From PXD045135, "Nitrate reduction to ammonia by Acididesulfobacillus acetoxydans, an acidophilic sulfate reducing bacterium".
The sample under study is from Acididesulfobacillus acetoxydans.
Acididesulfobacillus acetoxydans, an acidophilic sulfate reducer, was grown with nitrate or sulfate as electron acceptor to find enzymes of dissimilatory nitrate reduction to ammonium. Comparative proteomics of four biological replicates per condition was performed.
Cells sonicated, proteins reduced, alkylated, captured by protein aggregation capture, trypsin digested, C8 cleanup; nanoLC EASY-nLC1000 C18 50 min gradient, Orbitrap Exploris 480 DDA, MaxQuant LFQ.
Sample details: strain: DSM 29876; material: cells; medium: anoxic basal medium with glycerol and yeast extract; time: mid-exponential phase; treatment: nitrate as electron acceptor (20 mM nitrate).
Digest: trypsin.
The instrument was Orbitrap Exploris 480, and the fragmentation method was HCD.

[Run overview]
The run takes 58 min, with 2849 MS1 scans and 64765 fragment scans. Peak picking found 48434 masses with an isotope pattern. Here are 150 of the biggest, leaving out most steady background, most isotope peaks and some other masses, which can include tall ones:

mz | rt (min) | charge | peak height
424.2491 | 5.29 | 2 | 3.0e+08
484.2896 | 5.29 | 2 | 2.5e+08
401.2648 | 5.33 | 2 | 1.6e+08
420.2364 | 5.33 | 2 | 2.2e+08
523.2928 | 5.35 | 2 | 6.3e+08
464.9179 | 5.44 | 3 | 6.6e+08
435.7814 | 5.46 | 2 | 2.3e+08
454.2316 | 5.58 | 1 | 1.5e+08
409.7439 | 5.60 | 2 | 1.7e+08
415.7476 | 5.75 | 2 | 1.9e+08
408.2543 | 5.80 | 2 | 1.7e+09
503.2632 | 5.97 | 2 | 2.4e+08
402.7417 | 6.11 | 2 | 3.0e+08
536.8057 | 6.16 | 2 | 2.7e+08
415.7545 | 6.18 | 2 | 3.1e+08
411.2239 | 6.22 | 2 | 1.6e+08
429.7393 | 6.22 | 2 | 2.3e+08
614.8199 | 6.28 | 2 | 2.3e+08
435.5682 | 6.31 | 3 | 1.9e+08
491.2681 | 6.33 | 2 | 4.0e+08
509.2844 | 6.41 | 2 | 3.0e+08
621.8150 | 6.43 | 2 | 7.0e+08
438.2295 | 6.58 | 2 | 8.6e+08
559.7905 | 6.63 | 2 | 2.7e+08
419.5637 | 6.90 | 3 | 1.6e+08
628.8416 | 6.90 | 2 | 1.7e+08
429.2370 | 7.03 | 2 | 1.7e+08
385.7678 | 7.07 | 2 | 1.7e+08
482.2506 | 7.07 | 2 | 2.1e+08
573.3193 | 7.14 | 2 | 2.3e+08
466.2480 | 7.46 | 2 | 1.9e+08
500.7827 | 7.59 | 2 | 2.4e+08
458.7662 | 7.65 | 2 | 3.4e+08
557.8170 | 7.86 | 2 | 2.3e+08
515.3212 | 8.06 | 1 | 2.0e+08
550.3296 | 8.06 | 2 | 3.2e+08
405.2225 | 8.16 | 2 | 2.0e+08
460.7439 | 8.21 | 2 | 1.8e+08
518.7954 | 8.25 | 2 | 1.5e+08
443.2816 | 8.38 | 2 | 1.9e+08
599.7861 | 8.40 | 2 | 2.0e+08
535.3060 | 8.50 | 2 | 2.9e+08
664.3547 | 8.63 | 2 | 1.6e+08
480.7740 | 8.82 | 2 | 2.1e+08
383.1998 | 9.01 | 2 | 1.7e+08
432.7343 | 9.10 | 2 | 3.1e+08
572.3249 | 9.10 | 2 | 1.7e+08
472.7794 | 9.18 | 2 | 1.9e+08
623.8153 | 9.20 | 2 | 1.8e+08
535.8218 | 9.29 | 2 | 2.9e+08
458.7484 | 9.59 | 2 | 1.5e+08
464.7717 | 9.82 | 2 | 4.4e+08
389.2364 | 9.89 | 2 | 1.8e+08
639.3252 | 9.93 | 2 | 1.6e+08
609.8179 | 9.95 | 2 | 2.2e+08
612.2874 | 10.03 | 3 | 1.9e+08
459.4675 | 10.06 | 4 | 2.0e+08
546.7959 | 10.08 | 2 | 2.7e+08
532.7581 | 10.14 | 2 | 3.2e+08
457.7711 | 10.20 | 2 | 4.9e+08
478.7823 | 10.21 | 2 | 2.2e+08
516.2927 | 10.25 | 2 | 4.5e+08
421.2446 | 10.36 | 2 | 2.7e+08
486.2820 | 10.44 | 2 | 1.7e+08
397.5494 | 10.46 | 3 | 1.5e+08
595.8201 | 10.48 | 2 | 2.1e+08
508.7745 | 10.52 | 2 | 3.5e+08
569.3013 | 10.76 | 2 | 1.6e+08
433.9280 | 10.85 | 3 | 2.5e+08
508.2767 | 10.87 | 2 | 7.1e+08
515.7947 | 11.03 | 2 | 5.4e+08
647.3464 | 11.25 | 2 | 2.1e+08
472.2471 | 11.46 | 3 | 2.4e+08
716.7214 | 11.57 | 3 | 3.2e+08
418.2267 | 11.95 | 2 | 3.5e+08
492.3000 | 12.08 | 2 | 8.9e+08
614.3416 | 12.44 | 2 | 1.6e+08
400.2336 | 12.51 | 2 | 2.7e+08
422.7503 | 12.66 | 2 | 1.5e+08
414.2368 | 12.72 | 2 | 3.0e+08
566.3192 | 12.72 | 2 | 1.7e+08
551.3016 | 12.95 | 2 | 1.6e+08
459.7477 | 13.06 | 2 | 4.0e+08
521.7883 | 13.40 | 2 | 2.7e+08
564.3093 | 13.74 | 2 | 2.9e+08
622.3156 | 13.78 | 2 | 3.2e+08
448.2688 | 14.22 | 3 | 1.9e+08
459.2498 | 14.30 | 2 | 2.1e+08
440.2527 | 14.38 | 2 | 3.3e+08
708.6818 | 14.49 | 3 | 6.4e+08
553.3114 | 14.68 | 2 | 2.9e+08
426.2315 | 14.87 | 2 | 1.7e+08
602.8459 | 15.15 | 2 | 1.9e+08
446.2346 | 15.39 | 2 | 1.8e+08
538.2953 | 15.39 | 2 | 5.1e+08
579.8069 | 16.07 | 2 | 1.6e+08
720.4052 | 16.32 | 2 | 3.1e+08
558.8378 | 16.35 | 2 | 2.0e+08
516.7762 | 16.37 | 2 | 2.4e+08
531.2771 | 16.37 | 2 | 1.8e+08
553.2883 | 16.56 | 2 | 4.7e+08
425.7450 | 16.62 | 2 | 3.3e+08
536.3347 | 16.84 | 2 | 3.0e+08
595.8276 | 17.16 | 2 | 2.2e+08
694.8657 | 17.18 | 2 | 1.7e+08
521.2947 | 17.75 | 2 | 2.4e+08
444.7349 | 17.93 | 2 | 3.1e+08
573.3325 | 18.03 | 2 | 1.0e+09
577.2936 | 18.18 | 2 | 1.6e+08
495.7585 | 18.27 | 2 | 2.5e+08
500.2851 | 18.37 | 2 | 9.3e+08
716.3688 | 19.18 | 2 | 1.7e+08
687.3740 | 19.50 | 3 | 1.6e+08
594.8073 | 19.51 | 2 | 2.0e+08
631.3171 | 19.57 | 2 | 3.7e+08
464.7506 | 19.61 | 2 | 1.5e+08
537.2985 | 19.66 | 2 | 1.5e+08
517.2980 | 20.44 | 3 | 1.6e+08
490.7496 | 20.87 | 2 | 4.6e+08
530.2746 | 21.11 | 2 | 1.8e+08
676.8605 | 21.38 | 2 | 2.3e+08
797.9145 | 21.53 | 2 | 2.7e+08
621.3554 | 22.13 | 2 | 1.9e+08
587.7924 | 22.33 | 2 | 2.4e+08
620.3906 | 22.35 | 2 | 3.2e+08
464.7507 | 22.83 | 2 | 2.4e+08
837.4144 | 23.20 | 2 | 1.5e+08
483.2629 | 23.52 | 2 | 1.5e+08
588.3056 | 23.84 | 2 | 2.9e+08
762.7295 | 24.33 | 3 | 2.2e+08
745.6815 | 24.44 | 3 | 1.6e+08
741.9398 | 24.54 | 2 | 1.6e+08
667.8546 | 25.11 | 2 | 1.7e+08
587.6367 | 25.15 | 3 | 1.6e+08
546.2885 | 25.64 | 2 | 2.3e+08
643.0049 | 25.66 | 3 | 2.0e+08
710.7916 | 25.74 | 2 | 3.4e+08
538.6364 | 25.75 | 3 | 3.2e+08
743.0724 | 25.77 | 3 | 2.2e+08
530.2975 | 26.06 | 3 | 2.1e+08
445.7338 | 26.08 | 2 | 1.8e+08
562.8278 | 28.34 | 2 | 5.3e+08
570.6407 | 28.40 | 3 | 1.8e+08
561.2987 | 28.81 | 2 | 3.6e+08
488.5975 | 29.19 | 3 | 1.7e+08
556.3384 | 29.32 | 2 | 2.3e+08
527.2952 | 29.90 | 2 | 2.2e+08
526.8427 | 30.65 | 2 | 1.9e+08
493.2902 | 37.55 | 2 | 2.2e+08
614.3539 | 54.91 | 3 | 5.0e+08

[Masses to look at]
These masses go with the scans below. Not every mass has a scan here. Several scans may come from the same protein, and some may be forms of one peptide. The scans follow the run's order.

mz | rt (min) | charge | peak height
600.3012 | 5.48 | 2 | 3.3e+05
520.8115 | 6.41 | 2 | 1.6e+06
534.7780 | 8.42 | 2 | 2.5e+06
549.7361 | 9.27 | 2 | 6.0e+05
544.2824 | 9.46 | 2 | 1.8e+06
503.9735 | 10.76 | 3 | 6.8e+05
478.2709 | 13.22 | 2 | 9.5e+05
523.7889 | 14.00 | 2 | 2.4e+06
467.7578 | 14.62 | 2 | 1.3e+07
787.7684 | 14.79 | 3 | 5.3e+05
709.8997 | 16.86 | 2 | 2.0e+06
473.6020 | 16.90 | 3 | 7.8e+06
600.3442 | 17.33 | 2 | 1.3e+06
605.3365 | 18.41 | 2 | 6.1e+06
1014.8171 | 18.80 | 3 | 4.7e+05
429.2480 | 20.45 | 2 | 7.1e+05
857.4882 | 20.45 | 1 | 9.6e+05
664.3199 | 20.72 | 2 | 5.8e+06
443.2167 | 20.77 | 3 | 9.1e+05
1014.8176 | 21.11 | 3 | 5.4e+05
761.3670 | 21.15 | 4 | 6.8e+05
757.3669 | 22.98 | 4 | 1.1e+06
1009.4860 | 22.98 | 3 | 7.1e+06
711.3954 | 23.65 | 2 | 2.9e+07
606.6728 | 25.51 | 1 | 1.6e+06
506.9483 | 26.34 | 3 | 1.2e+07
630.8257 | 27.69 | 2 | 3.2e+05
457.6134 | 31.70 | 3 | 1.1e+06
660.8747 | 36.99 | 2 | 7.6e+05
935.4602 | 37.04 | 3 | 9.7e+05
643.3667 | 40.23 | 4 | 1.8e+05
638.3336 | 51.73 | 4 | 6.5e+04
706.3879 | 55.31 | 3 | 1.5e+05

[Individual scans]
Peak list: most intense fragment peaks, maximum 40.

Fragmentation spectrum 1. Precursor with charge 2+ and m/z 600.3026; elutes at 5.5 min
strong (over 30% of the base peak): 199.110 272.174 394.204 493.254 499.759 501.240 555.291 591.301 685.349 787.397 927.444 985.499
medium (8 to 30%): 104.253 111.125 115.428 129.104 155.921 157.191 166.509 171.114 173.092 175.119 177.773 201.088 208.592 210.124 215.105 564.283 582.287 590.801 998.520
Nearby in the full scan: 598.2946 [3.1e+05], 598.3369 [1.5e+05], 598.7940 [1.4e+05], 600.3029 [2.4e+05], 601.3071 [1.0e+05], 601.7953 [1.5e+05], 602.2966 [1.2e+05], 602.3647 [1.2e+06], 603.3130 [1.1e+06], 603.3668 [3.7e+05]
Proposed peptide: VDPTPEEKER
Match probability: 90%
Annotated peaks: {"y6": 787.397, "y6²⁺": 394.204, "y8²⁺": 493.254, "y8": 985.499, "precursor-H2O²⁺": 591.301, "b2": 215.105, "y1": 175.119}

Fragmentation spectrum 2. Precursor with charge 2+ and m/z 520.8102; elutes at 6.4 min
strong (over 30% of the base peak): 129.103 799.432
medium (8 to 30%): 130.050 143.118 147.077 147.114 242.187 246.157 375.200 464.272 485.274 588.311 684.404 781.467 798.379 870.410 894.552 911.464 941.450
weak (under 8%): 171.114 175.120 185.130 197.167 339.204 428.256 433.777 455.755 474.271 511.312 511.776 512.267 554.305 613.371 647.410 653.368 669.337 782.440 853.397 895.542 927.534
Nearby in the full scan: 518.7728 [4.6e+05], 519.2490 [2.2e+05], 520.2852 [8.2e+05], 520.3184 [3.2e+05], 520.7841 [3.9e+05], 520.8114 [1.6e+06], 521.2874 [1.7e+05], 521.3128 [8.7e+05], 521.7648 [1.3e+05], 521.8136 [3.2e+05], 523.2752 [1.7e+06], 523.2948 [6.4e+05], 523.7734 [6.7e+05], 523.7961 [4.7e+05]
Proposed peptide: LKDAKPAGIQ
Match probability: 99%
Annotated peaks: {"y8": 799.432, "y1": 147.077, "y5": 485.274, "y9²⁺": 464.272, "b9": 894.552, "y1-NH3": 130.050, "b2": 242.187, "b8": 781.467, "y7": 684.404, "b3-H2O": 339.204, "b4": 428.256, "y6": 613.371, "y9-NH3²⁺": 455.755, "y9": 927.534}
Probably mixed in: KLEDLHER, charge 2, m/z 520.29; its peaks: y1 175.120, y4 554.305, y5 669.337, y6 798.379, y7 911.464

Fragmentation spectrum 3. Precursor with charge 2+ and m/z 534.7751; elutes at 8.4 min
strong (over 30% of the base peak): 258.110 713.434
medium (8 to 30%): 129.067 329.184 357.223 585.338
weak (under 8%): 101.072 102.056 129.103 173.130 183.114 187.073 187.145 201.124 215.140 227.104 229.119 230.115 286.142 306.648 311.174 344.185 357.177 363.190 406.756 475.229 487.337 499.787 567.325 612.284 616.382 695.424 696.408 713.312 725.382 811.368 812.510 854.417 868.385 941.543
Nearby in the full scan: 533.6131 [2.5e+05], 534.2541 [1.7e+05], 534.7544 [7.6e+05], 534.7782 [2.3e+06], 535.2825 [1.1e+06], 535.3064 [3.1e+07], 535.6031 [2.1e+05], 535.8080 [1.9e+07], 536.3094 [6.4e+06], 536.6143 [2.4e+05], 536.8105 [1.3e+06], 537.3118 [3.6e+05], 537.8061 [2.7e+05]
Proposed peptide: TLELHEGNR
Match probability: 90%
Annotated peaks: {"immonium E": 102.056, "a2": 187.145, "y7": 854.417, "y5": 612.284, "b2": 215.140, "y4": 475.229, "y5²⁺": 306.648, "y6²⁺": 363.190, "b3": 344.185}
Probably mixed in: AGEVPEAIRK, charge 2, m/z 535.31; its peaks: b2 129.067, b3 258.110, b4 357.177, y4 487.337, y5 616.382, y6 713.434, y8 941.543

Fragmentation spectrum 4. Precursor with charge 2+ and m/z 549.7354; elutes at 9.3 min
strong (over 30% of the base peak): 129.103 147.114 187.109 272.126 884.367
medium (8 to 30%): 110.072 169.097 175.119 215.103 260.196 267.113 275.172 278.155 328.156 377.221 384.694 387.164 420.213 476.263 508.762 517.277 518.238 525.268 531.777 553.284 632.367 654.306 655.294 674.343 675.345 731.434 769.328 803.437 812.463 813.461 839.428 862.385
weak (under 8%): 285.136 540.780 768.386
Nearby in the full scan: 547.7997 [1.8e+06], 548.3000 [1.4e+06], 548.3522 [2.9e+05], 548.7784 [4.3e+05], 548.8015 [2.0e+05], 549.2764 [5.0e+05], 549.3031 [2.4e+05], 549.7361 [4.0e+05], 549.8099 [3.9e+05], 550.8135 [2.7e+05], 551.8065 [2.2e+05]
Proposed peptide: DVDDESYAGK
Match probability: 99%
Annotated peaks: {"a2": 187.109, "y8": 884.367, "y1-H2O": 129.103, "y1": 147.114, "b2": 215.103, "y7": 769.328, "y3": 275.172, "y5": 525.268, "y6": 654.306}

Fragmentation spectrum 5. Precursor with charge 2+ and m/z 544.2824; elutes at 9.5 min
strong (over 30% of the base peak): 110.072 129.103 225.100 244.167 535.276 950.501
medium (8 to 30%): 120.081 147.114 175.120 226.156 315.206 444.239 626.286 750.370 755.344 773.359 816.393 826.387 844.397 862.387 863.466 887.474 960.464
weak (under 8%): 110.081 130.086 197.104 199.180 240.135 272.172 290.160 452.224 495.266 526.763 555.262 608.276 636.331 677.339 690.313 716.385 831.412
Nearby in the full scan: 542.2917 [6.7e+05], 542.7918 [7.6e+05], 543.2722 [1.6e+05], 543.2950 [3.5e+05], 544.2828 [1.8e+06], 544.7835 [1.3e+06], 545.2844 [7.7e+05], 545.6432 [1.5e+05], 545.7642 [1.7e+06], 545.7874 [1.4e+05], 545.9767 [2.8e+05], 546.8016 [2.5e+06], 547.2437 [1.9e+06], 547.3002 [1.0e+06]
Proposed peptide: HSLNSSFAPK
Match probability: 99%
Annotated peaks: {"immonium H": 110.072, "y2": 244.167, "precursor-H2O²⁺": 535.276, "y9": 950.501, "y1-H2O": 129.103, "b2": 225.100, "b8": 844.397, "y8": 863.466, "y1": 147.114, "y2-H2O": 226.156, "b8-H2O": 826.387, "immonium F": 120.081, "y3": 315.206, "b7": 773.359, "b7-H2O": 755.344, "y7": 750.370, "b6": 626.286, "b6-H2O": 608.276, "b4": 452.224, "a2": 197.104, "y1-NH3": 130.086, "y6": 636.331}

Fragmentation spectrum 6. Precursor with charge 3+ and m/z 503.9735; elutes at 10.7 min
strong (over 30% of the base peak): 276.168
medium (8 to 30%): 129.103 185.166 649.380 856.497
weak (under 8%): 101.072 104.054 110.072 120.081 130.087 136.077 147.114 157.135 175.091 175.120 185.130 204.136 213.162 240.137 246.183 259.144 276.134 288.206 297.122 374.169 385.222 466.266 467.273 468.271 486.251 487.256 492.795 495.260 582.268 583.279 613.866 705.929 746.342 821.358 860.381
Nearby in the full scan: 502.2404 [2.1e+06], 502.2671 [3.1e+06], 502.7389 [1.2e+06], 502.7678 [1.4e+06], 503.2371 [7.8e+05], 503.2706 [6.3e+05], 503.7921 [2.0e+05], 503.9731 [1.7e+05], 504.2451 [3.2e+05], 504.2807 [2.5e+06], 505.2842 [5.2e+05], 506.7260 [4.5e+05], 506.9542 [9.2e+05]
Proposed peptide: VIALEKPQKGEIGK
Match probability: 99%
Annotated peaks: {"y12²⁺": 649.380, "y1-H2O": 129.103, "a2": 185.166, "y8": 856.497, "y1": 147.114, "y13²⁺": 705.929, "y1-NH3": 130.087, "y11²⁺": 613.866, "b2": 213.162, "y9²⁺": 492.795, "y5-NH3": 486.251, "immonium Q": 101.072, "y2": 204.136}

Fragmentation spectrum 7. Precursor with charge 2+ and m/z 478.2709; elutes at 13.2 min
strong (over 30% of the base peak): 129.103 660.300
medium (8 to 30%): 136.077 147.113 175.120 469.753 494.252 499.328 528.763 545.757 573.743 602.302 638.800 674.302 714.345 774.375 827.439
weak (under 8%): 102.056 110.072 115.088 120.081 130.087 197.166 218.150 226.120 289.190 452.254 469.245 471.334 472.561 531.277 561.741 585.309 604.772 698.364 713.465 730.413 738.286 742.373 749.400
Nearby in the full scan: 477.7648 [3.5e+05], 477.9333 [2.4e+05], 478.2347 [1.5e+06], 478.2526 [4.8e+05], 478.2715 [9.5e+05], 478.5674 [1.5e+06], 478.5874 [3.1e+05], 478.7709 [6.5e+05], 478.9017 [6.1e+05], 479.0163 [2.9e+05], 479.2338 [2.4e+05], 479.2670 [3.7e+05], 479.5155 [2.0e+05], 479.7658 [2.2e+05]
Proposed peptide: KIFDYAAK
Match probability: 99%
Annotated peaks: {"y1-H2O": 129.103, "y6": 714.345, "y7": 827.439, "y1": 147.113, "precursor-NH3²⁺": 469.753, "immonium Y": 136.077, "y1-NH3": 130.087, "immonium F": 120.081, "y2": 218.150, "y4": 452.254, "y3": 289.190}

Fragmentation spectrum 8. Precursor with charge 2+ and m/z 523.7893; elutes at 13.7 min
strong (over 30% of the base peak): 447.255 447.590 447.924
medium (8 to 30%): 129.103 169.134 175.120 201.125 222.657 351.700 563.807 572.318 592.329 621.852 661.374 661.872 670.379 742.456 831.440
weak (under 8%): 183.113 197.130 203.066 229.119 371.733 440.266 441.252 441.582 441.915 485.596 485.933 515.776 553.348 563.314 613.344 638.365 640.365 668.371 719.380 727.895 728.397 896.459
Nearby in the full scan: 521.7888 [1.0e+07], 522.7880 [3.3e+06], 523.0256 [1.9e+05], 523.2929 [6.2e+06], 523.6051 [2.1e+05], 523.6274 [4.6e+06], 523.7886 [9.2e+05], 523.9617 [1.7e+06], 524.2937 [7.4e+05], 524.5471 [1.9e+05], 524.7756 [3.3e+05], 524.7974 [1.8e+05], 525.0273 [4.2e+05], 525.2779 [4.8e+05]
Proposed peptide: SKYDLPAPR
Match probability: 90%
Annotated peaks: {"y1": 175.120, "y7": 831.440, "y5": 553.348, "y4": 440.266, "y6": 668.371}

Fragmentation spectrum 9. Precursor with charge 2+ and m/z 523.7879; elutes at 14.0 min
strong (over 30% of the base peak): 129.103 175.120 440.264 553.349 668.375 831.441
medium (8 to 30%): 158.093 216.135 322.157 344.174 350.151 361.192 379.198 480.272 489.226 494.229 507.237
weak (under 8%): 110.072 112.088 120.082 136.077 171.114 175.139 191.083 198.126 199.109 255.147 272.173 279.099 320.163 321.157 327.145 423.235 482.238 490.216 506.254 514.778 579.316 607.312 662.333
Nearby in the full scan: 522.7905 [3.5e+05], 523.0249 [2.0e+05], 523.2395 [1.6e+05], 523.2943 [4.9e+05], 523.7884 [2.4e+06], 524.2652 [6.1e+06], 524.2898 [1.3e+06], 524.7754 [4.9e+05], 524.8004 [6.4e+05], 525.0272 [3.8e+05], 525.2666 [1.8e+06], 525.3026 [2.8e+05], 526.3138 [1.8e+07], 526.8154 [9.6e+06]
The same precursor as scan 8 and at about the same time. The peaks in common include scan 8's y1, y4, y5, y6 and y7.
Proposed peptide: SKYDLPAPR
Match probability: 99%
Annotated peaks: {"y7": 831.441, "y1": 175.120, "y4": 440.264, "y5": 553.349, "y6": 668.375, "b2": 216.135, "b6-NH3²⁺": 344.174, "b3": 379.198, "b4": 494.229, "y1-NH3": 158.093, "b3-H2O": 361.192, "y8²⁺": 480.272, "b2-H2O": 198.126, "y2-NH3": 255.147, "immonium Y": 136.077, "b2-NH3": 199.109, "b5": 607.312, "a5": 579.316, "precursor-H2O²⁺": 514.778, "immonium R-NH3": 112.088, "y2": 272.173, "y4-NH3": 423.235, "YD internal": 279.099}

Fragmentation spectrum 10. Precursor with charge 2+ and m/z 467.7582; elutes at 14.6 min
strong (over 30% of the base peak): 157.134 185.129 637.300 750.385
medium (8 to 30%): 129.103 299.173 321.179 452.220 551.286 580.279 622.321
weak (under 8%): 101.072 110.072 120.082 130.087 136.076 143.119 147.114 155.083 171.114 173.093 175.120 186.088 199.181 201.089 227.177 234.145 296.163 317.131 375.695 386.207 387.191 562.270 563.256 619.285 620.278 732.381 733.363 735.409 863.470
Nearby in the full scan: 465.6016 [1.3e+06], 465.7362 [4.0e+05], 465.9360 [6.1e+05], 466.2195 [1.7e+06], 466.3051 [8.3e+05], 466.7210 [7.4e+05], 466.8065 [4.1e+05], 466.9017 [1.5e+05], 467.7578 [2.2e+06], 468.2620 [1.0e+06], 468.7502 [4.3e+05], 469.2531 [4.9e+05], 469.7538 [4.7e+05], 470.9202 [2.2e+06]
Proposed peptide: ALLGQMSSK
Match probability: 99%
Annotated peaks: {"y7": 750.385, "a2": 157.134, "y6": 637.300, "b2": 185.129, "y3": 321.179, "y4": 452.220, "y1-H2O": 129.103, "LGQ internal": 299.173, "y5": 580.279, "y7²⁺": 375.695, "y1": 147.114, "y2": 234.145, "LL-CO internal": 199.181, "GQ internal": 186.088, "y7-H2O": 732.381, "LG internal": 171.114, "y8": 863.470, "y5-NH3": 563.256, "y6-NH3": 620.278, "LG-CO internal": 143.119, "y6-H2O": 619.285, "immonium Q": 101.072, "y1-NH3": 130.087, "LL internal": 227.177, "GQM internal": 317.131, "y7-NH3": 733.363, "y5-H2O": 562.270}

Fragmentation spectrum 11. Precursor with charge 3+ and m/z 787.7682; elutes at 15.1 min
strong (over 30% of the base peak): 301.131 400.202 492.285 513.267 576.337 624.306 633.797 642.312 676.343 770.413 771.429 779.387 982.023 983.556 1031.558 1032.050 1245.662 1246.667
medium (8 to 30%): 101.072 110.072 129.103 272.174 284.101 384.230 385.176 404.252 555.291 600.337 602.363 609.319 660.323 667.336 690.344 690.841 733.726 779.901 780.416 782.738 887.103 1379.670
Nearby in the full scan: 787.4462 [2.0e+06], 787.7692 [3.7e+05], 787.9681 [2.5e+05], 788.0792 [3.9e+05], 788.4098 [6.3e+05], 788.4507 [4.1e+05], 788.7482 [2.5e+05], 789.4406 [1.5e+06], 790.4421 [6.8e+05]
Proposed peptide: no peptide assigned

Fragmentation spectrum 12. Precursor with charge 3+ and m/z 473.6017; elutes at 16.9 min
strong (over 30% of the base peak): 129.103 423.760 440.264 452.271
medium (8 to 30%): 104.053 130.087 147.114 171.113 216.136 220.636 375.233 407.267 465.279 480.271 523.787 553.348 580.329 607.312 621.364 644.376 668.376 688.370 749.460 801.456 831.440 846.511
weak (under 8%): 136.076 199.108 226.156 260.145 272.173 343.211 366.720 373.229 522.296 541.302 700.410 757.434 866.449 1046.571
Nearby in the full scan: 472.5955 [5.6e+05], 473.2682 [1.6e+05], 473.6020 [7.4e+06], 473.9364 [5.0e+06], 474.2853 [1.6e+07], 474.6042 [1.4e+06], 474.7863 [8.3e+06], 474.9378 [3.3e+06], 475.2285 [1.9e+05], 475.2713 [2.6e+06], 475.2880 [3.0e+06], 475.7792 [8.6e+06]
Relative to scan 8, this peptide measures about 372.22 Da heavier. Recurring here: that scan's y4, y5, y6 and y7.
Proposed peptide: MKISKYDLPAPR
Match probability: 99%
Annotated peaks: {"y4": 440.264, "y7": 831.440, "immonium M": 104.053, "y5": 553.348, "y11²⁺": 644.376, "y4²⁺": 220.636, "y6": 668.376, "y10²⁺": 580.329, "y9²⁺": 523.787, "y8²⁺": 480.271, "y2": 272.173, "b2": 260.145, "y9": 1046.571, "y3": 343.211, "b3": 373.229, "immonium Y": 136.076, "b7": 866.449}
Probably mixed in: TPKVDFLK, charge 2, m/z 474.28; its peaks: y1 147.114, b2 199.108, y3 407.267, y4 522.296, b5 541.302, y5 621.364, b6 688.370, y6 749.460, b7 801.456, y7 846.511

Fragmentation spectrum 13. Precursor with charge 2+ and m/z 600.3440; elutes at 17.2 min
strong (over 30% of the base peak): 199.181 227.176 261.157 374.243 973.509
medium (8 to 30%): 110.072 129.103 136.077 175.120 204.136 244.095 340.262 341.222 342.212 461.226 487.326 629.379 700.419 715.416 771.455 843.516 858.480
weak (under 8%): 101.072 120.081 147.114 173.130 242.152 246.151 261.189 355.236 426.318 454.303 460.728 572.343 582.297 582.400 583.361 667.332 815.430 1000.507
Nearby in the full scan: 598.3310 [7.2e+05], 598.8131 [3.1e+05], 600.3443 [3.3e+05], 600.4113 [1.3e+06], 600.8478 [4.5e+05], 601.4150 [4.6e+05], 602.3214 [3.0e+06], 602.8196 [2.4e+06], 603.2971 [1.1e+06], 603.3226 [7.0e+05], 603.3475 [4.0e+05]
Proposed peptide: LIDSAAGVVAQR
Match probability: 99%
Annotated peaks: {"y10": 973.509, "a2": 199.181, "b2": 227.176, "y7": 700.419, "y1": 175.120, "y6": 629.379, "y9": 858.480, "y8": 771.455, "y5": 572.343, "immonium Q": 101.072}

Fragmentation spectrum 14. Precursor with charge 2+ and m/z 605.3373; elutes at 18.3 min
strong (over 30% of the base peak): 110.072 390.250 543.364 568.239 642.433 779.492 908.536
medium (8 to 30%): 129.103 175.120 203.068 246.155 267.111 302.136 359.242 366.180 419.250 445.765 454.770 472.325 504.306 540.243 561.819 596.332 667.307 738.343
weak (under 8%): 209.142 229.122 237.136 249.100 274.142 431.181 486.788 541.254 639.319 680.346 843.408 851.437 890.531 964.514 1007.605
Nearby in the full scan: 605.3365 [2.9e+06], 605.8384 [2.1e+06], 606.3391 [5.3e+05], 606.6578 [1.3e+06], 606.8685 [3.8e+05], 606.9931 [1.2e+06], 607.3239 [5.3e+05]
Proposed peptide: SDVEHVALLAR
Match probability: 99%
Annotated peaks: {"y5": 543.364, "y6": 642.433, "y7": 779.492, "y7²⁺": 390.250, "y8": 908.536, "b5": 568.239, "immonium H": 110.072, "y9²⁺": 504.306, "y1": 175.120, "b6": 667.307, "a5": 540.243, "y4": 472.325, "b3": 302.136, "y8²⁺": 454.770, "b2": 203.068, "precursor-H2O²⁺": 596.332, "b7": 738.343, "y3": 359.242, "y8-H2O²⁺": 445.765, "EH internal": 267.111, "y10²⁺": 561.819, "VEH internal": 366.180, "y2": 246.155, "b8": 851.437, "EH-H2O internal": 249.100, "HV internal": 237.136, "HV-CO internal": 209.142, "y9": 1007.605, "a3": 274.142, "b9": 964.514, "y8-H2O": 890.531, "b4": 431.181}

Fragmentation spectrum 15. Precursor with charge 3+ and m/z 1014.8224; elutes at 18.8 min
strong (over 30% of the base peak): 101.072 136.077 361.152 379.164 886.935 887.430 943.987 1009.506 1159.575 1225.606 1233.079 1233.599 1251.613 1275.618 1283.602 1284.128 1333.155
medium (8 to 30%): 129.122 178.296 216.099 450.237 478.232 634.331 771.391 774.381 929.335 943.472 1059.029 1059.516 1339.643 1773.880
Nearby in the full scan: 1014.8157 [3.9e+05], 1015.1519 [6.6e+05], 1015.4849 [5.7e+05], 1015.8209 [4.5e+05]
Proposed peptide: YSQVTM[Oxidation]SNVMLPQHANPSGNVHGGEIMK
Match probability: 45%
Alternatives: YSQVTMSNVM[Oxidation]LPQHANPSGNVHGGEIMK (prob. 45%)
Positional isomers that this scan does not fully resolve.
Annotated peaks, taking the likeliest candidate: {"y17²⁺ 13C": 887.430, "immonium Q": 101.072, "b3": 379.164, "y17²⁺": 886.935, "y12": 1225.606, "b3-H2O": 361.152, "b23²⁺": 1233.599, "immonium Y": 136.077, "y6": 634.331, "y15²⁺": 774.381, "y7": 771.391, "y18²⁺": 943.472, "b4": 478.232, "a4": 450.237, "y13": 1339.643}

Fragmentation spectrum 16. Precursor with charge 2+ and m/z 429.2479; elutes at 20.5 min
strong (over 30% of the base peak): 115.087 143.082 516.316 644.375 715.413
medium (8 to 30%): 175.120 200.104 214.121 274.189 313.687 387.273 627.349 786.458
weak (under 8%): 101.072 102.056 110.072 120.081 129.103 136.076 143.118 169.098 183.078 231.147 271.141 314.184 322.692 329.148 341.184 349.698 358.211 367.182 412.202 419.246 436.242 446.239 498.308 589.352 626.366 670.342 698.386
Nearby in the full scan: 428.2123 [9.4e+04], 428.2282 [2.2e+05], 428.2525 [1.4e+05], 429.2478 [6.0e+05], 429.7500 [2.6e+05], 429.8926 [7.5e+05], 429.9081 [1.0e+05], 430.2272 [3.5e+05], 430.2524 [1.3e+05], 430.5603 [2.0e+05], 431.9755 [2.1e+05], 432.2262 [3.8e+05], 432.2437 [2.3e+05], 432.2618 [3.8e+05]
Proposed peptide: AAAQELVR
Match probability: 99%
Annotated peaks: {"y6": 715.413, "y4": 516.316, "a2": 115.087, "b2": 143.082, "y5": 644.375, "y5-NH3": 627.349, "y1": 175.120, "y3": 387.273, "AQ internal": 200.104, "y5-H2O²⁺": 313.687, "y7": 786.458, "y2": 274.189, "b3": 214.121, "y6-NH3": 698.386, "y5²⁺": 322.692, "y6-NH3²⁺": 349.698, "immonium E": 102.056, "y6²⁺": 358.211, "immonium Q": 101.072, "y4-H2O": 498.308, "y5-H2O": 626.366, "AQE internal": 329.148, "AAQ internal": 271.141}

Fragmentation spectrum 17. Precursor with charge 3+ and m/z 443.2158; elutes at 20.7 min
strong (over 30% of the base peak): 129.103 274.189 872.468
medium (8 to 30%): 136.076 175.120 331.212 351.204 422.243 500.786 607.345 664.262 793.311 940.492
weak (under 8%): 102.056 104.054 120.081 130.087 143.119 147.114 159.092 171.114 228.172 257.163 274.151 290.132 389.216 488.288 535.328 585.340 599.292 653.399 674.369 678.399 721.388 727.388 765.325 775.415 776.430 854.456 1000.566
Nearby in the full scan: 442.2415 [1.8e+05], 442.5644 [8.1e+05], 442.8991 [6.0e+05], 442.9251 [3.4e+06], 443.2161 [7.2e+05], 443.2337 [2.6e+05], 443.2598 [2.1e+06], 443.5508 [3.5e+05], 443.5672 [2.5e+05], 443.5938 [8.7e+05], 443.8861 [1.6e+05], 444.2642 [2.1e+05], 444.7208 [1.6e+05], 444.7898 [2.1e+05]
Proposed peptide: GRDDYGELAGFK
Match probability: 99%
Annotated peaks: {"y1-H2O": 129.103, "immonium Y": 136.076, "y4": 422.243, "b7": 793.311, "y3": 351.204, "b6": 664.262, "y5": 535.328, "immonium F": 120.081, "immonium E": 102.056, "y1": 147.114, "y7": 721.388, "y1-NH3": 130.087, "a7": 765.325}
Probably mixed in: IGGVKPTWVDVR, charge 3, m/z 442.92; its peaks: b2 171.114, y1 175.120, y2 274.189, y3 389.216, y4 488.288, b7 653.399, y5 674.369, y6 775.415, y7 872.468, y8 1000.566

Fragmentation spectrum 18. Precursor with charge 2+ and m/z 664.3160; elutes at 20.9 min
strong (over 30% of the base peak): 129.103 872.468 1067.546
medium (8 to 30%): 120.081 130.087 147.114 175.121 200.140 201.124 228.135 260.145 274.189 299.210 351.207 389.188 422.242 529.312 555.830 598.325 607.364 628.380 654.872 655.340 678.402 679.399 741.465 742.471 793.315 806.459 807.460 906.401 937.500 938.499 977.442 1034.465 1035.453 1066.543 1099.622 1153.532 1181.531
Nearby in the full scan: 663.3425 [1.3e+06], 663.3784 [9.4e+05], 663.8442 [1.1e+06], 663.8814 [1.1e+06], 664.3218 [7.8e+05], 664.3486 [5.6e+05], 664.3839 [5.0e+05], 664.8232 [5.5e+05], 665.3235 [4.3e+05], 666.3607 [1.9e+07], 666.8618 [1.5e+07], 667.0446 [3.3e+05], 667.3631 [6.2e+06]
The same neutral mass as scan 17, at another charge and at about the same time. The peaks in common include scan 17's b7, y1, y3 and y4.
Proposed peptide: GRDDYGELAGFK
Match probability: 90%
Annotated peaks: {"y1-H2O": 129.103, "b10": 1034.465, "y1": 147.114, "immonium F": 120.081, "b7": 793.315, "b9": 977.442, "b11": 1181.531, "y3": 351.207, "b8": 906.401, "y4": 422.242, "a11": 1153.532, "y1-NH3": 130.087}
Probably mixed in: MKEMQAYIGVR, charge 2, m/z 663.34; its peaks: y1 175.121, b2 260.145, y2 274.189, b3 389.188, y5 607.364, y6 678.402, y7 806.459, y8 937.500, y9 1066.543

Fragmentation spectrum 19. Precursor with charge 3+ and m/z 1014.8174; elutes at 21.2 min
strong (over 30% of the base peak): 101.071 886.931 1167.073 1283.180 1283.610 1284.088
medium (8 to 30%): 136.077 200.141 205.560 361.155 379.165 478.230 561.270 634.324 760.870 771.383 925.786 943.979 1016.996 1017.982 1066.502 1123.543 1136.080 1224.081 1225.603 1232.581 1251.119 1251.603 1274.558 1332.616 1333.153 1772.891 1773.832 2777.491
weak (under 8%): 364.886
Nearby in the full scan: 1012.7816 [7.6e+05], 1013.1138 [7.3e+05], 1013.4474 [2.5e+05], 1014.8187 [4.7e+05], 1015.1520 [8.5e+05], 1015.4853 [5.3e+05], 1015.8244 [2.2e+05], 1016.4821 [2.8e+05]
Proposed peptide: YSQVTMSNVM[Oxidation]LPQHANPSGNVHGGEIMK
Match probability: 90%
Annotated peaks: {"immonium Q": 101.071, "y22²⁺": 1167.073, "y17²⁺": 886.931, "b3": 379.165, "y23²⁺": 1232.581, "y12": 1225.603, "immonium Y": 136.077, "b3-H2O": 361.155, "y19²⁺": 1016.996, "y21²⁺": 1123.543, "y23-NH3²⁺": 1224.081, "y6": 634.324, "b5-H2O": 561.270, "b4": 478.230, "y7": 771.383}

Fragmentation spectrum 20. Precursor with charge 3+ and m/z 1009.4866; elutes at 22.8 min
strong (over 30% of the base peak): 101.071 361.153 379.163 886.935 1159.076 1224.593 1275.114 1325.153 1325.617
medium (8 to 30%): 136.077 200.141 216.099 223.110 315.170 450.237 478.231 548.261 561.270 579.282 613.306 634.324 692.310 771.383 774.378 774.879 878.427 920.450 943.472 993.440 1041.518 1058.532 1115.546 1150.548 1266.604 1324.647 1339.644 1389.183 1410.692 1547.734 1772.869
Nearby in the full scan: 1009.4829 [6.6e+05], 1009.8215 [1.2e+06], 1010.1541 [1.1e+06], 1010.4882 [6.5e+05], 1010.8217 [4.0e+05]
Relative to scan 19, this peptide measures about 15.99 Da lighter. The peaks in common include that scan's b3, b4, y6, y7 and y17²⁺. Shifted by that mass, divided by the ion's charge: scan 19's y21²⁺ to 1115.546, y22²⁺ to 1159.076, y23²⁺ to 1224.593.
Proposed peptide: YSQVTMSNVMLPQHANPSGNVHGGEIMK
Match probability: 99%
Annotated peaks: {"y17²⁺": 886.935, "y24²⁺": 1275.114, "immonium Q": 101.071, "y22²⁺": 1159.076, "b3": 379.163, "b3-H2O": 361.153, "y25²⁺ 13C": 1325.153, "y23²⁺": 1224.593, "y18²⁺": 943.472, "immonium Y": 136.077, "y6": 634.324, "y17": 1772.869, "y21²⁺": 1115.546, "b4": 478.231, "y25²⁺": 1324.647, "y13": 1339.644, "y20²⁺": 1058.532, "y24-NH3²⁺": 1266.604, "y7": 771.383, "b5": 579.282, "PQHAN internal": 548.261, "y15²⁺ 13C": 774.879, "y15²⁺": 774.378, "SQ internal": 216.099, "y17-NH3²⁺": 878.427, "y14": 1410.692, "a4": 450.237, "b5-H2O": 561.270, "y12²⁺": 613.306, "b6-H2O": 692.310, "y22-NH3²⁺": 1150.548, "b9-NH3": 993.440, "a2": 223.110, "y15": 1547.734, "y10": 1041.518, "SQV internal": 315.170}

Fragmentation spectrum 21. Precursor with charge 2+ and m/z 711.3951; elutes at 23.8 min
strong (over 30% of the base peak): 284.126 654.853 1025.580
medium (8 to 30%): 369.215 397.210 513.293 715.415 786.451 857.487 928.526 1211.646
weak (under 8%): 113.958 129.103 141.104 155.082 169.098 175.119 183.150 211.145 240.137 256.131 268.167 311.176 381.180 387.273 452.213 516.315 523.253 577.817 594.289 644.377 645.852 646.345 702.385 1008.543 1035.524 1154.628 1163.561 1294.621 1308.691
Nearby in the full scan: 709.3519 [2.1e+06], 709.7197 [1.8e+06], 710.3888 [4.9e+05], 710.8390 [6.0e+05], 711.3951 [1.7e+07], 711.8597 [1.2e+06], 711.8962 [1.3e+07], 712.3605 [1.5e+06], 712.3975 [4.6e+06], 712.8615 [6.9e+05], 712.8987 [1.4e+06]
Against scan 16, the neutral mass is about 564.29 Da heavier. The peaks in common include that scan's y1, y3, y4, y5, y6 and y7.
Proposed peptide: IPGEPAAAAQELVR
Match probability: 99%
Annotated peaks: {"y10": 1025.580, "y13²⁺": 654.853, "PGE internal": 284.126, "y10²⁺": 513.293, "b4": 397.210, "y12": 1211.646, "y8": 857.487, "y7": 786.451, "a4": 369.215, "y6": 715.415, "y9": 928.526, "PG internal": 155.082, "b2": 211.145, "a2": 183.150, "y13": 1308.691, "y5": 644.377, "y13-H2O²⁺": 645.852, "y1": 175.119, "y11": 1154.628, "b11": 1035.524, "PGEPAA internal": 523.253, "b3": 268.167, "PGEPA internal": 452.213, "y3": 387.273, "PA internal": 169.098, "PAA internal": 240.137, "PGEP internal": 381.180, "precursor-H2O²⁺": 702.385, "y13-NH3²⁺": 646.345, "PAAA internal": 311.176, "y4": 516.315, "y11²⁺": 577.817, "PA-CO internal": 141.104}

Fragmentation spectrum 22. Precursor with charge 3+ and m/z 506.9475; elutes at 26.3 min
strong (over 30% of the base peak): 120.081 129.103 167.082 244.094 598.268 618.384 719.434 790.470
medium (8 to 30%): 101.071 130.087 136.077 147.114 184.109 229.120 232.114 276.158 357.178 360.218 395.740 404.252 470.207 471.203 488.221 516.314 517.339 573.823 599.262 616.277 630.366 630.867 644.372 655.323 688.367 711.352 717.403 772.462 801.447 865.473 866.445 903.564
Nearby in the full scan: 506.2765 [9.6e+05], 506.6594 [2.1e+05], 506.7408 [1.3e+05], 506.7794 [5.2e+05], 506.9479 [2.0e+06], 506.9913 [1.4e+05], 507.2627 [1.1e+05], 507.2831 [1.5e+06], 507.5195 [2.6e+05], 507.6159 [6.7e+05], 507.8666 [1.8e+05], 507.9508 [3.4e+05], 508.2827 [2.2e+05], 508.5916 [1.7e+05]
Proposed peptide: QMLDQIATTLKEK
Match probability: 99%
Annotated peaks: {"y7": 790.470, "y6": 719.434, "b5-H2O": 598.268, "y1-H2O": 129.103, "y5": 618.384, "DQ internal": 244.094, "b5-NH3": 599.262, "LDQ internal": 357.178, "y10²⁺": 573.823, "y8": 903.564, "b5": 616.277, "y3": 404.252, "a1": 101.071, "y1": 147.114, "b4-H2O": 470.207, "b6-H2O": 711.352, "y4": 517.339, "y7-H2O": 772.462, "y7²⁺": 395.740, "LD internal": 229.120, "y1-NH3": 130.087, "y6²⁺": 360.218, "y11²⁺ 13C": 630.867, "b4": 488.221, "y11²⁺": 630.366, "y9²⁺": 516.314, "y2": 276.158, "a2": 232.114}

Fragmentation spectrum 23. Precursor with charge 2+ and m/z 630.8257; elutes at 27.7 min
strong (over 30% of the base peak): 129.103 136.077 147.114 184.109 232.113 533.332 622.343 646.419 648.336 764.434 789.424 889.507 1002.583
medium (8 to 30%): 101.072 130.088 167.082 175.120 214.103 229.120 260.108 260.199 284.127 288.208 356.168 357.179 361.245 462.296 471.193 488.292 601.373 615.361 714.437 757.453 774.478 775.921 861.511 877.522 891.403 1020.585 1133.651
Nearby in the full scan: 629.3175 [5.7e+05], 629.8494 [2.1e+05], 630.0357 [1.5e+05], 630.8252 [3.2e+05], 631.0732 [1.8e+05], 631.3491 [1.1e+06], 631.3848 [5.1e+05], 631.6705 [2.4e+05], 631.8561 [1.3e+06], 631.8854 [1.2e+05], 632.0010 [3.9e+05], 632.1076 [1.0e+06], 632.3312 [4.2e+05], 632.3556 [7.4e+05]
Proposed peptide: [Gln->pyro-Glu]-QM[Oxidation]LDQIATTLK
Match probability: 90%
Annotated peaks: {"y8": 889.507, "y5": 533.332, "y9": 1002.583, "y1-H2O": 129.103, "y6": 646.419, "y1": 147.114, "y7": 774.478, "immonium Q": 101.072, "y4": 462.296, "y3": 361.245, "y1-NH3": 130.088, "LDQ internal": 357.179, "y2": 260.199, "y7-NH3": 757.453}

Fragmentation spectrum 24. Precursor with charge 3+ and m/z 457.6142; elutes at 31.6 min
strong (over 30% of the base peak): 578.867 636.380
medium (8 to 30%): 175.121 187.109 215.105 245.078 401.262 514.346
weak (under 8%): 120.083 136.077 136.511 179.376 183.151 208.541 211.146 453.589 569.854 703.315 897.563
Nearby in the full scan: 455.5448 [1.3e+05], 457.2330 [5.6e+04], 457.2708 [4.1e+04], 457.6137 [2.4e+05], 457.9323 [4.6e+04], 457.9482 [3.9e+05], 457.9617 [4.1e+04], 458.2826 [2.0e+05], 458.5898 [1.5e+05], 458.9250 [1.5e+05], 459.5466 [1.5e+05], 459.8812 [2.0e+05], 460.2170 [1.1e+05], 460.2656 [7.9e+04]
Proposed peptide: VDELIFLRPIR
Match probability: 99%
Annotated peaks: {"y10²⁺": 636.380, "y9²⁺": 578.867, "y8²⁺": 514.346, "b2": 215.105, "a2": 187.109, "y6²⁺": 401.262, "DE internal": 245.078, "y1": 175.121, "PI-CO internal": 183.151, "PI internal": 211.146, "immonium F": 120.083}

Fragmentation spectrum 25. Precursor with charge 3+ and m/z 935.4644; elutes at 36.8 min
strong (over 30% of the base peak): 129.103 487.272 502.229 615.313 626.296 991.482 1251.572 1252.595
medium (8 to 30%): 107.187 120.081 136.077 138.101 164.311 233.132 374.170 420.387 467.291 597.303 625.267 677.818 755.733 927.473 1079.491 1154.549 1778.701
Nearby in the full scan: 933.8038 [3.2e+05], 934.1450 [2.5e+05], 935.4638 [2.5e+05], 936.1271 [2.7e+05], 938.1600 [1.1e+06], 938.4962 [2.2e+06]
Proposed peptide: STNAQLPVLNSVAEEPYFQDNPGWK
Match probability: 90%
Annotated peaks: {"y10": 1251.572, "y10²⁺": 626.296, "y4": 487.272, "y8": 991.482, "y1-H2O": 129.103, "b6": 615.313, "b5": 502.229, "y9": 1154.549, "b4": 374.170, "b6-H2O": 597.303, "immonium F": 120.081, "immonium Y": 136.077}

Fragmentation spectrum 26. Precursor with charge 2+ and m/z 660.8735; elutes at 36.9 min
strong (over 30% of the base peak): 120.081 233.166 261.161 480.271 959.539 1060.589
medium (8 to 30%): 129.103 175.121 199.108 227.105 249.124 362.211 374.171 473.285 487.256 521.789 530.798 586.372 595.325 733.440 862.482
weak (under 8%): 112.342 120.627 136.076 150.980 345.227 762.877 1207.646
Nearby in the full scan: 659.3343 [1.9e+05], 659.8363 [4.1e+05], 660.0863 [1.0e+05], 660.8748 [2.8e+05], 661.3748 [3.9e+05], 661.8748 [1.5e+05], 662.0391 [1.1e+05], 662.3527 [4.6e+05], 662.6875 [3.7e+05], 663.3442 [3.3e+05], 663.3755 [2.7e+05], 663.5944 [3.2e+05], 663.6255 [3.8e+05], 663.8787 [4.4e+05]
Proposed peptide: IFTPEFLQGLR
Match probability: 99%
Annotated peaks: {"y8": 959.539, "y8²⁺": 480.271, "y9": 1060.589, "b2": 261.161, "a2": 233.166, "immonium F": 120.081, "y6": 733.440, "y7": 862.482, "PE internal": 227.105, "y9-H2O²⁺": 521.789, "y9²⁺": 530.798, "b3": 362.211, "y5": 586.372, "y1": 175.121, "y10-H2O²⁺": 595.325, "y4": 473.285, "TP internal": 199.108, "PEFL internal": 487.256, "FT internal": 249.124, "PEF internal": 374.171, "y10": 1207.646, "y3": 345.227}

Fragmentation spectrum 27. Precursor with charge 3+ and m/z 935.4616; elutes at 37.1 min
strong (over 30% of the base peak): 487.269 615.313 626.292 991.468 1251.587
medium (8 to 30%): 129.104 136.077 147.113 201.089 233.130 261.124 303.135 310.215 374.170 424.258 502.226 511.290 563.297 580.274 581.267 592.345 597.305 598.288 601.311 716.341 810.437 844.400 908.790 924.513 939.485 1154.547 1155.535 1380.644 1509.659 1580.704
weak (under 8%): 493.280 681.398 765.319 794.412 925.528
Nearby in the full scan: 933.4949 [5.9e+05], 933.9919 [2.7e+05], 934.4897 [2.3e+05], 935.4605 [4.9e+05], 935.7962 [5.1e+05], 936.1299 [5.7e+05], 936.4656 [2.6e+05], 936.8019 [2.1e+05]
The same precursor as scan 25 and at about the same time. Recurring here: that scan's b4, b5, b6, y4, y8, y9, y10 and y10²⁺.
Proposed peptide: STNAQLPVLNSVAEEPYFQDNPGWK
Match probability: 99%
Annotated peaks: {"y10": 1251.587, "y10²⁺": 626.292, "y4": 487.269, "b6": 615.313, "y8": 991.468, "b6-NH3": 598.288, "b4": 374.170, "b5": 502.226, "y6": 716.341, "y5": 601.311, "y7": 844.400, "PVLN internal": 424.258, "b6-H2O": 597.305, "PY-CO internal": 233.130, "y13": 1580.704, "AE internal": 201.089, "y11": 1380.644, "PY internal": 261.124, "y9": 1154.547, "y12": 1509.659, "b3": 303.135, "b9": 924.513, "y1": 147.113, "PVLNS internal": 511.290, "immonium Y": 136.077, "LPV internal": 310.215, "y1-H2O": 129.104, "b8-NH3": 794.412}

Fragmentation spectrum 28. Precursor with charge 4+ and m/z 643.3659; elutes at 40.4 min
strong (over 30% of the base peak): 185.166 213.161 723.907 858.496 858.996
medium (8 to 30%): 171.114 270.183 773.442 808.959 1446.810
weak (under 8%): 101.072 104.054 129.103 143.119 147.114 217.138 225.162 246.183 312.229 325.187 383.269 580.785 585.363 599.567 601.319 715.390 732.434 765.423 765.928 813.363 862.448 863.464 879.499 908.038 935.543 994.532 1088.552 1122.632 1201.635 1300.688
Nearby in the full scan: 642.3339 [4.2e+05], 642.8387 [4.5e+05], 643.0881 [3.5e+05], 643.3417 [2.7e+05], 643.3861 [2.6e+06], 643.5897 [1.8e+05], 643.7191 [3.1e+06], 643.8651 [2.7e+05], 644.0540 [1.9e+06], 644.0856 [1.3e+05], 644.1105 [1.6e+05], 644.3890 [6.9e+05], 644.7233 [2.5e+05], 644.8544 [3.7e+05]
Proposed peptide: MLDELVNLIADLKEKEAVEAAKK
Match probability: 60%
Annotated peaks: {"a2": 217.138, "y1-H2O": 129.103, "y1": 147.114, "y14²⁺ 13C": 765.928, "y14²⁺": 765.423, "y17²⁺": 935.543, "b15²⁺": 863.464, "immonium M": 104.054}
Probably mixed in: IVVAVPGGLKDFFPEIVK, charge 3, m/z 643.38; its peaks: b2 213.161, y2 246.183, b3 312.229, y5 585.363, y6 732.434, y7 879.499

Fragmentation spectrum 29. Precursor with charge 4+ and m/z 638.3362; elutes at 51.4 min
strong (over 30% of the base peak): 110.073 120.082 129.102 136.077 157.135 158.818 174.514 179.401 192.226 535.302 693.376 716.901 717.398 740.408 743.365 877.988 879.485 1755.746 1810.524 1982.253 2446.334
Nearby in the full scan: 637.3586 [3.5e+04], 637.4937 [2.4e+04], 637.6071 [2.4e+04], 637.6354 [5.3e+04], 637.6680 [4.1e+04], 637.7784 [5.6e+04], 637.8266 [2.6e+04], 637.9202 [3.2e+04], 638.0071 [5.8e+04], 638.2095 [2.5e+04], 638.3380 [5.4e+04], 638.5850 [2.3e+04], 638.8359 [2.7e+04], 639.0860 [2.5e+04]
Proposed peptide: no reliable match

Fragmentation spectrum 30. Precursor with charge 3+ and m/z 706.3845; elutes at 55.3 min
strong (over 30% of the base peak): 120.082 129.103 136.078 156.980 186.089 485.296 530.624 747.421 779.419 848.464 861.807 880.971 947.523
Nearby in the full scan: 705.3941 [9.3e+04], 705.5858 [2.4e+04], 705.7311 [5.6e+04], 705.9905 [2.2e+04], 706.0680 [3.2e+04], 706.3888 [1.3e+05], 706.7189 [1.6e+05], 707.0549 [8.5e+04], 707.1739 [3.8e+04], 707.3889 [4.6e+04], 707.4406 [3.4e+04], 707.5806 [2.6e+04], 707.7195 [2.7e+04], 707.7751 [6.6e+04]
Proposed peptide: NASETLIAAADLVTEMVQIK
Match probability: 60%
Annotated peaks: {"y1-H2O": 129.103, "y7": 848.464, "b2": 186.089, "y6": 747.421, "y8": 947.523}

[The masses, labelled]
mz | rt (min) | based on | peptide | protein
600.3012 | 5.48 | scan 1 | VDPTPEEKER | DUF4349 domain-containing protein (A0A8S0VXD3)
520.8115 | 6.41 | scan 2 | LKDAKPAGIQ | Major facilitator superfamily transporter (A0A8S0W1P3)
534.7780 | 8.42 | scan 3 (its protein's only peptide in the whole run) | TLELHEGNR | ErfK/YbiS/YcfS/YnhG protein (A0A8S0WL82) (rests on one peptide)
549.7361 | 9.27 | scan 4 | DVDDESYAGK | Cobalamin (Vitamin B12)-binding domain protein (A0A8S0WX69)
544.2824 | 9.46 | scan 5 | HSLNSSFAPK | DUF4349 domain-containing protein (A0A8S0VXD3)
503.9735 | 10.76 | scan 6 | VIALEKPQKGEIGK | ATPase (A0A8S0XUM4)
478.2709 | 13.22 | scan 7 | KIFDYAAK | ATPase (A0A8S0XUM4)
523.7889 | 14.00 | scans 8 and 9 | SKYDLPAPR | Electron transfer flavoprotein subunit beta (A0A8S0X370)
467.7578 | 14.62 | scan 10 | ALLGQMSSK | ABC transporter, solute-binding protein (A0A8S0Y4U6)
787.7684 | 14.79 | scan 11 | unknown | -
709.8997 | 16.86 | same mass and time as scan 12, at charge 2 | MKISKYDLPAPR | Electron transfer flavoprotein subunit beta (A0A8S0X370)
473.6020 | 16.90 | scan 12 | MKISKYDLPAPR | Electron transfer flavoprotein subunit beta (A0A8S0X370)
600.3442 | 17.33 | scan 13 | LIDSAAGVVAQR | Acyl-CoA hydrolase (A0A8S0WEL1)
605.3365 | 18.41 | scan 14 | SDVEHVALLAR | gatC
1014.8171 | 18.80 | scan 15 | YSQVTM[Oxidation]SNVMLPQHANPSGNVHGGEIMK (site uncertain) | Acyl-CoA hydrolase (A0A8S0WEL1)
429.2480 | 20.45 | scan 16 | AAAQELVR | Electron transfer flavoprotein subunit beta (A0A8S0X370)
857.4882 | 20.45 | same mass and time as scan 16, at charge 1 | AAAQELVR | Electron transfer flavoprotein subunit beta (A0A8S0X370)
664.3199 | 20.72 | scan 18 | GRDDYGELAGFK | Cob(I)alamin adenosyltransferase (A0A8S0WFP7)
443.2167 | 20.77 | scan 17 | GRDDYGELAGFK | Cob(I)alamin adenosyltransferase (A0A8S0WFP7)
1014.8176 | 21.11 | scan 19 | YSQVTMSNVM[Oxidation]LPQHANPSGNVHGGEIMK | Acyl-CoA hydrolase (A0A8S0WEL1)
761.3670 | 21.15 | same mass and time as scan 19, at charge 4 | YSQVTMSNVM[Oxidation]LPQHANPSGNVHGGEIMK | Acyl-CoA hydrolase (A0A8S0WEL1)
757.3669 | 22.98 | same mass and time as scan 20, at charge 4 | YSQVTMSNVMLPQHANPSGNVHGGEIMK | Acyl-CoA hydrolase (A0A8S0WEL1)
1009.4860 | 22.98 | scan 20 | YSQVTMSNVMLPQHANPSGNVHGGEIMK | Acyl-CoA hydrolase (A0A8S0WEL1)
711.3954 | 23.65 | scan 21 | IPGEPAAAAQELVR | Electron transfer flavoprotein subunit beta (A0A8S0X370)
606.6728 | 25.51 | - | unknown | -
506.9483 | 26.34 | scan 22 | QMLDQIATTLKEK | ABC transporter, solute-binding protein (A0A8S0Y4U6)
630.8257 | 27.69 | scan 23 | [Gln->pyro-Glu]-QM[Oxidation]LDQIATTLK | ABC transporter, solute-binding protein (A0A8S0Y4U6)
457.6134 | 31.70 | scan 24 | VDELIFLRPIR | Acyl-CoA hydrolase (A0A8S0WEL1)
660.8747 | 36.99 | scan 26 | IFTPEFLQGLR | Major facilitator superfamily transporter (A0A8S0W1P3)
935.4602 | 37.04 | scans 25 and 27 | STNAQLPVLNSVAEEPYFQDNPGWK | ABC transporter, solute-binding protein (A0A8S0Y4U6)
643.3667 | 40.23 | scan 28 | MLDELVNLIADLKEKEAVEAAKK (uncertain) | Cobalamin (Vitamin B12)-binding domain protein (A0A8S0WX69), if the peptide is right
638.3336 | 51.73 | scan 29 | unknown | -
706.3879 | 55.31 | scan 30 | NASETLIAAADLVTEMVQIK (uncertain) | Cob(I)alamin adenosyltransferase (A0A8S0WFP7), if the peptide is right

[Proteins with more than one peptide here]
- Scans 1 and 5: 2 peptides of DUF4349 domain-containing protein (DEACI_2472, A0A8S0VXD3). These scans cover residues 26-35 and 174-183 of its 448 residues.
- Scans 2 and 26: 2 peptides of Major facilitator superfamily transporter (DEACI_0284, A0A8S0W1P3). These scans cover residues 225-235 and 408-417 of its 417 residues.
- Scans 6 and 7: 2 peptides of ATPase (DEACI_0203, A0A8S0XUM4). These scans cover residues 167-174 and 241-254 of its 368 residues.
- Scans 8, 9, 12, 16 and 21: 4 peptides of Electron transfer flavoprotein subunit beta (DEACI_0459, A0A8S0X370). These scans cover residues 218-229 and 235-248 of its 257 residues.
- Scans 10, 22, 23, 25 and 27: 4 peptides of ABC transporter, solute-binding protein (DEACI_0476, A0A8S0Y4U6). These scans cover residues 361-385 and 418-439 of its 439 residues.
- Scans 13, 15, 19, 20 and 24: 3 peptides of Acyl-CoA hydrolase (DEACI_0894, A0A8S0WEL1). These scans cover residues 8-47 and 58-68 of its 164 residues.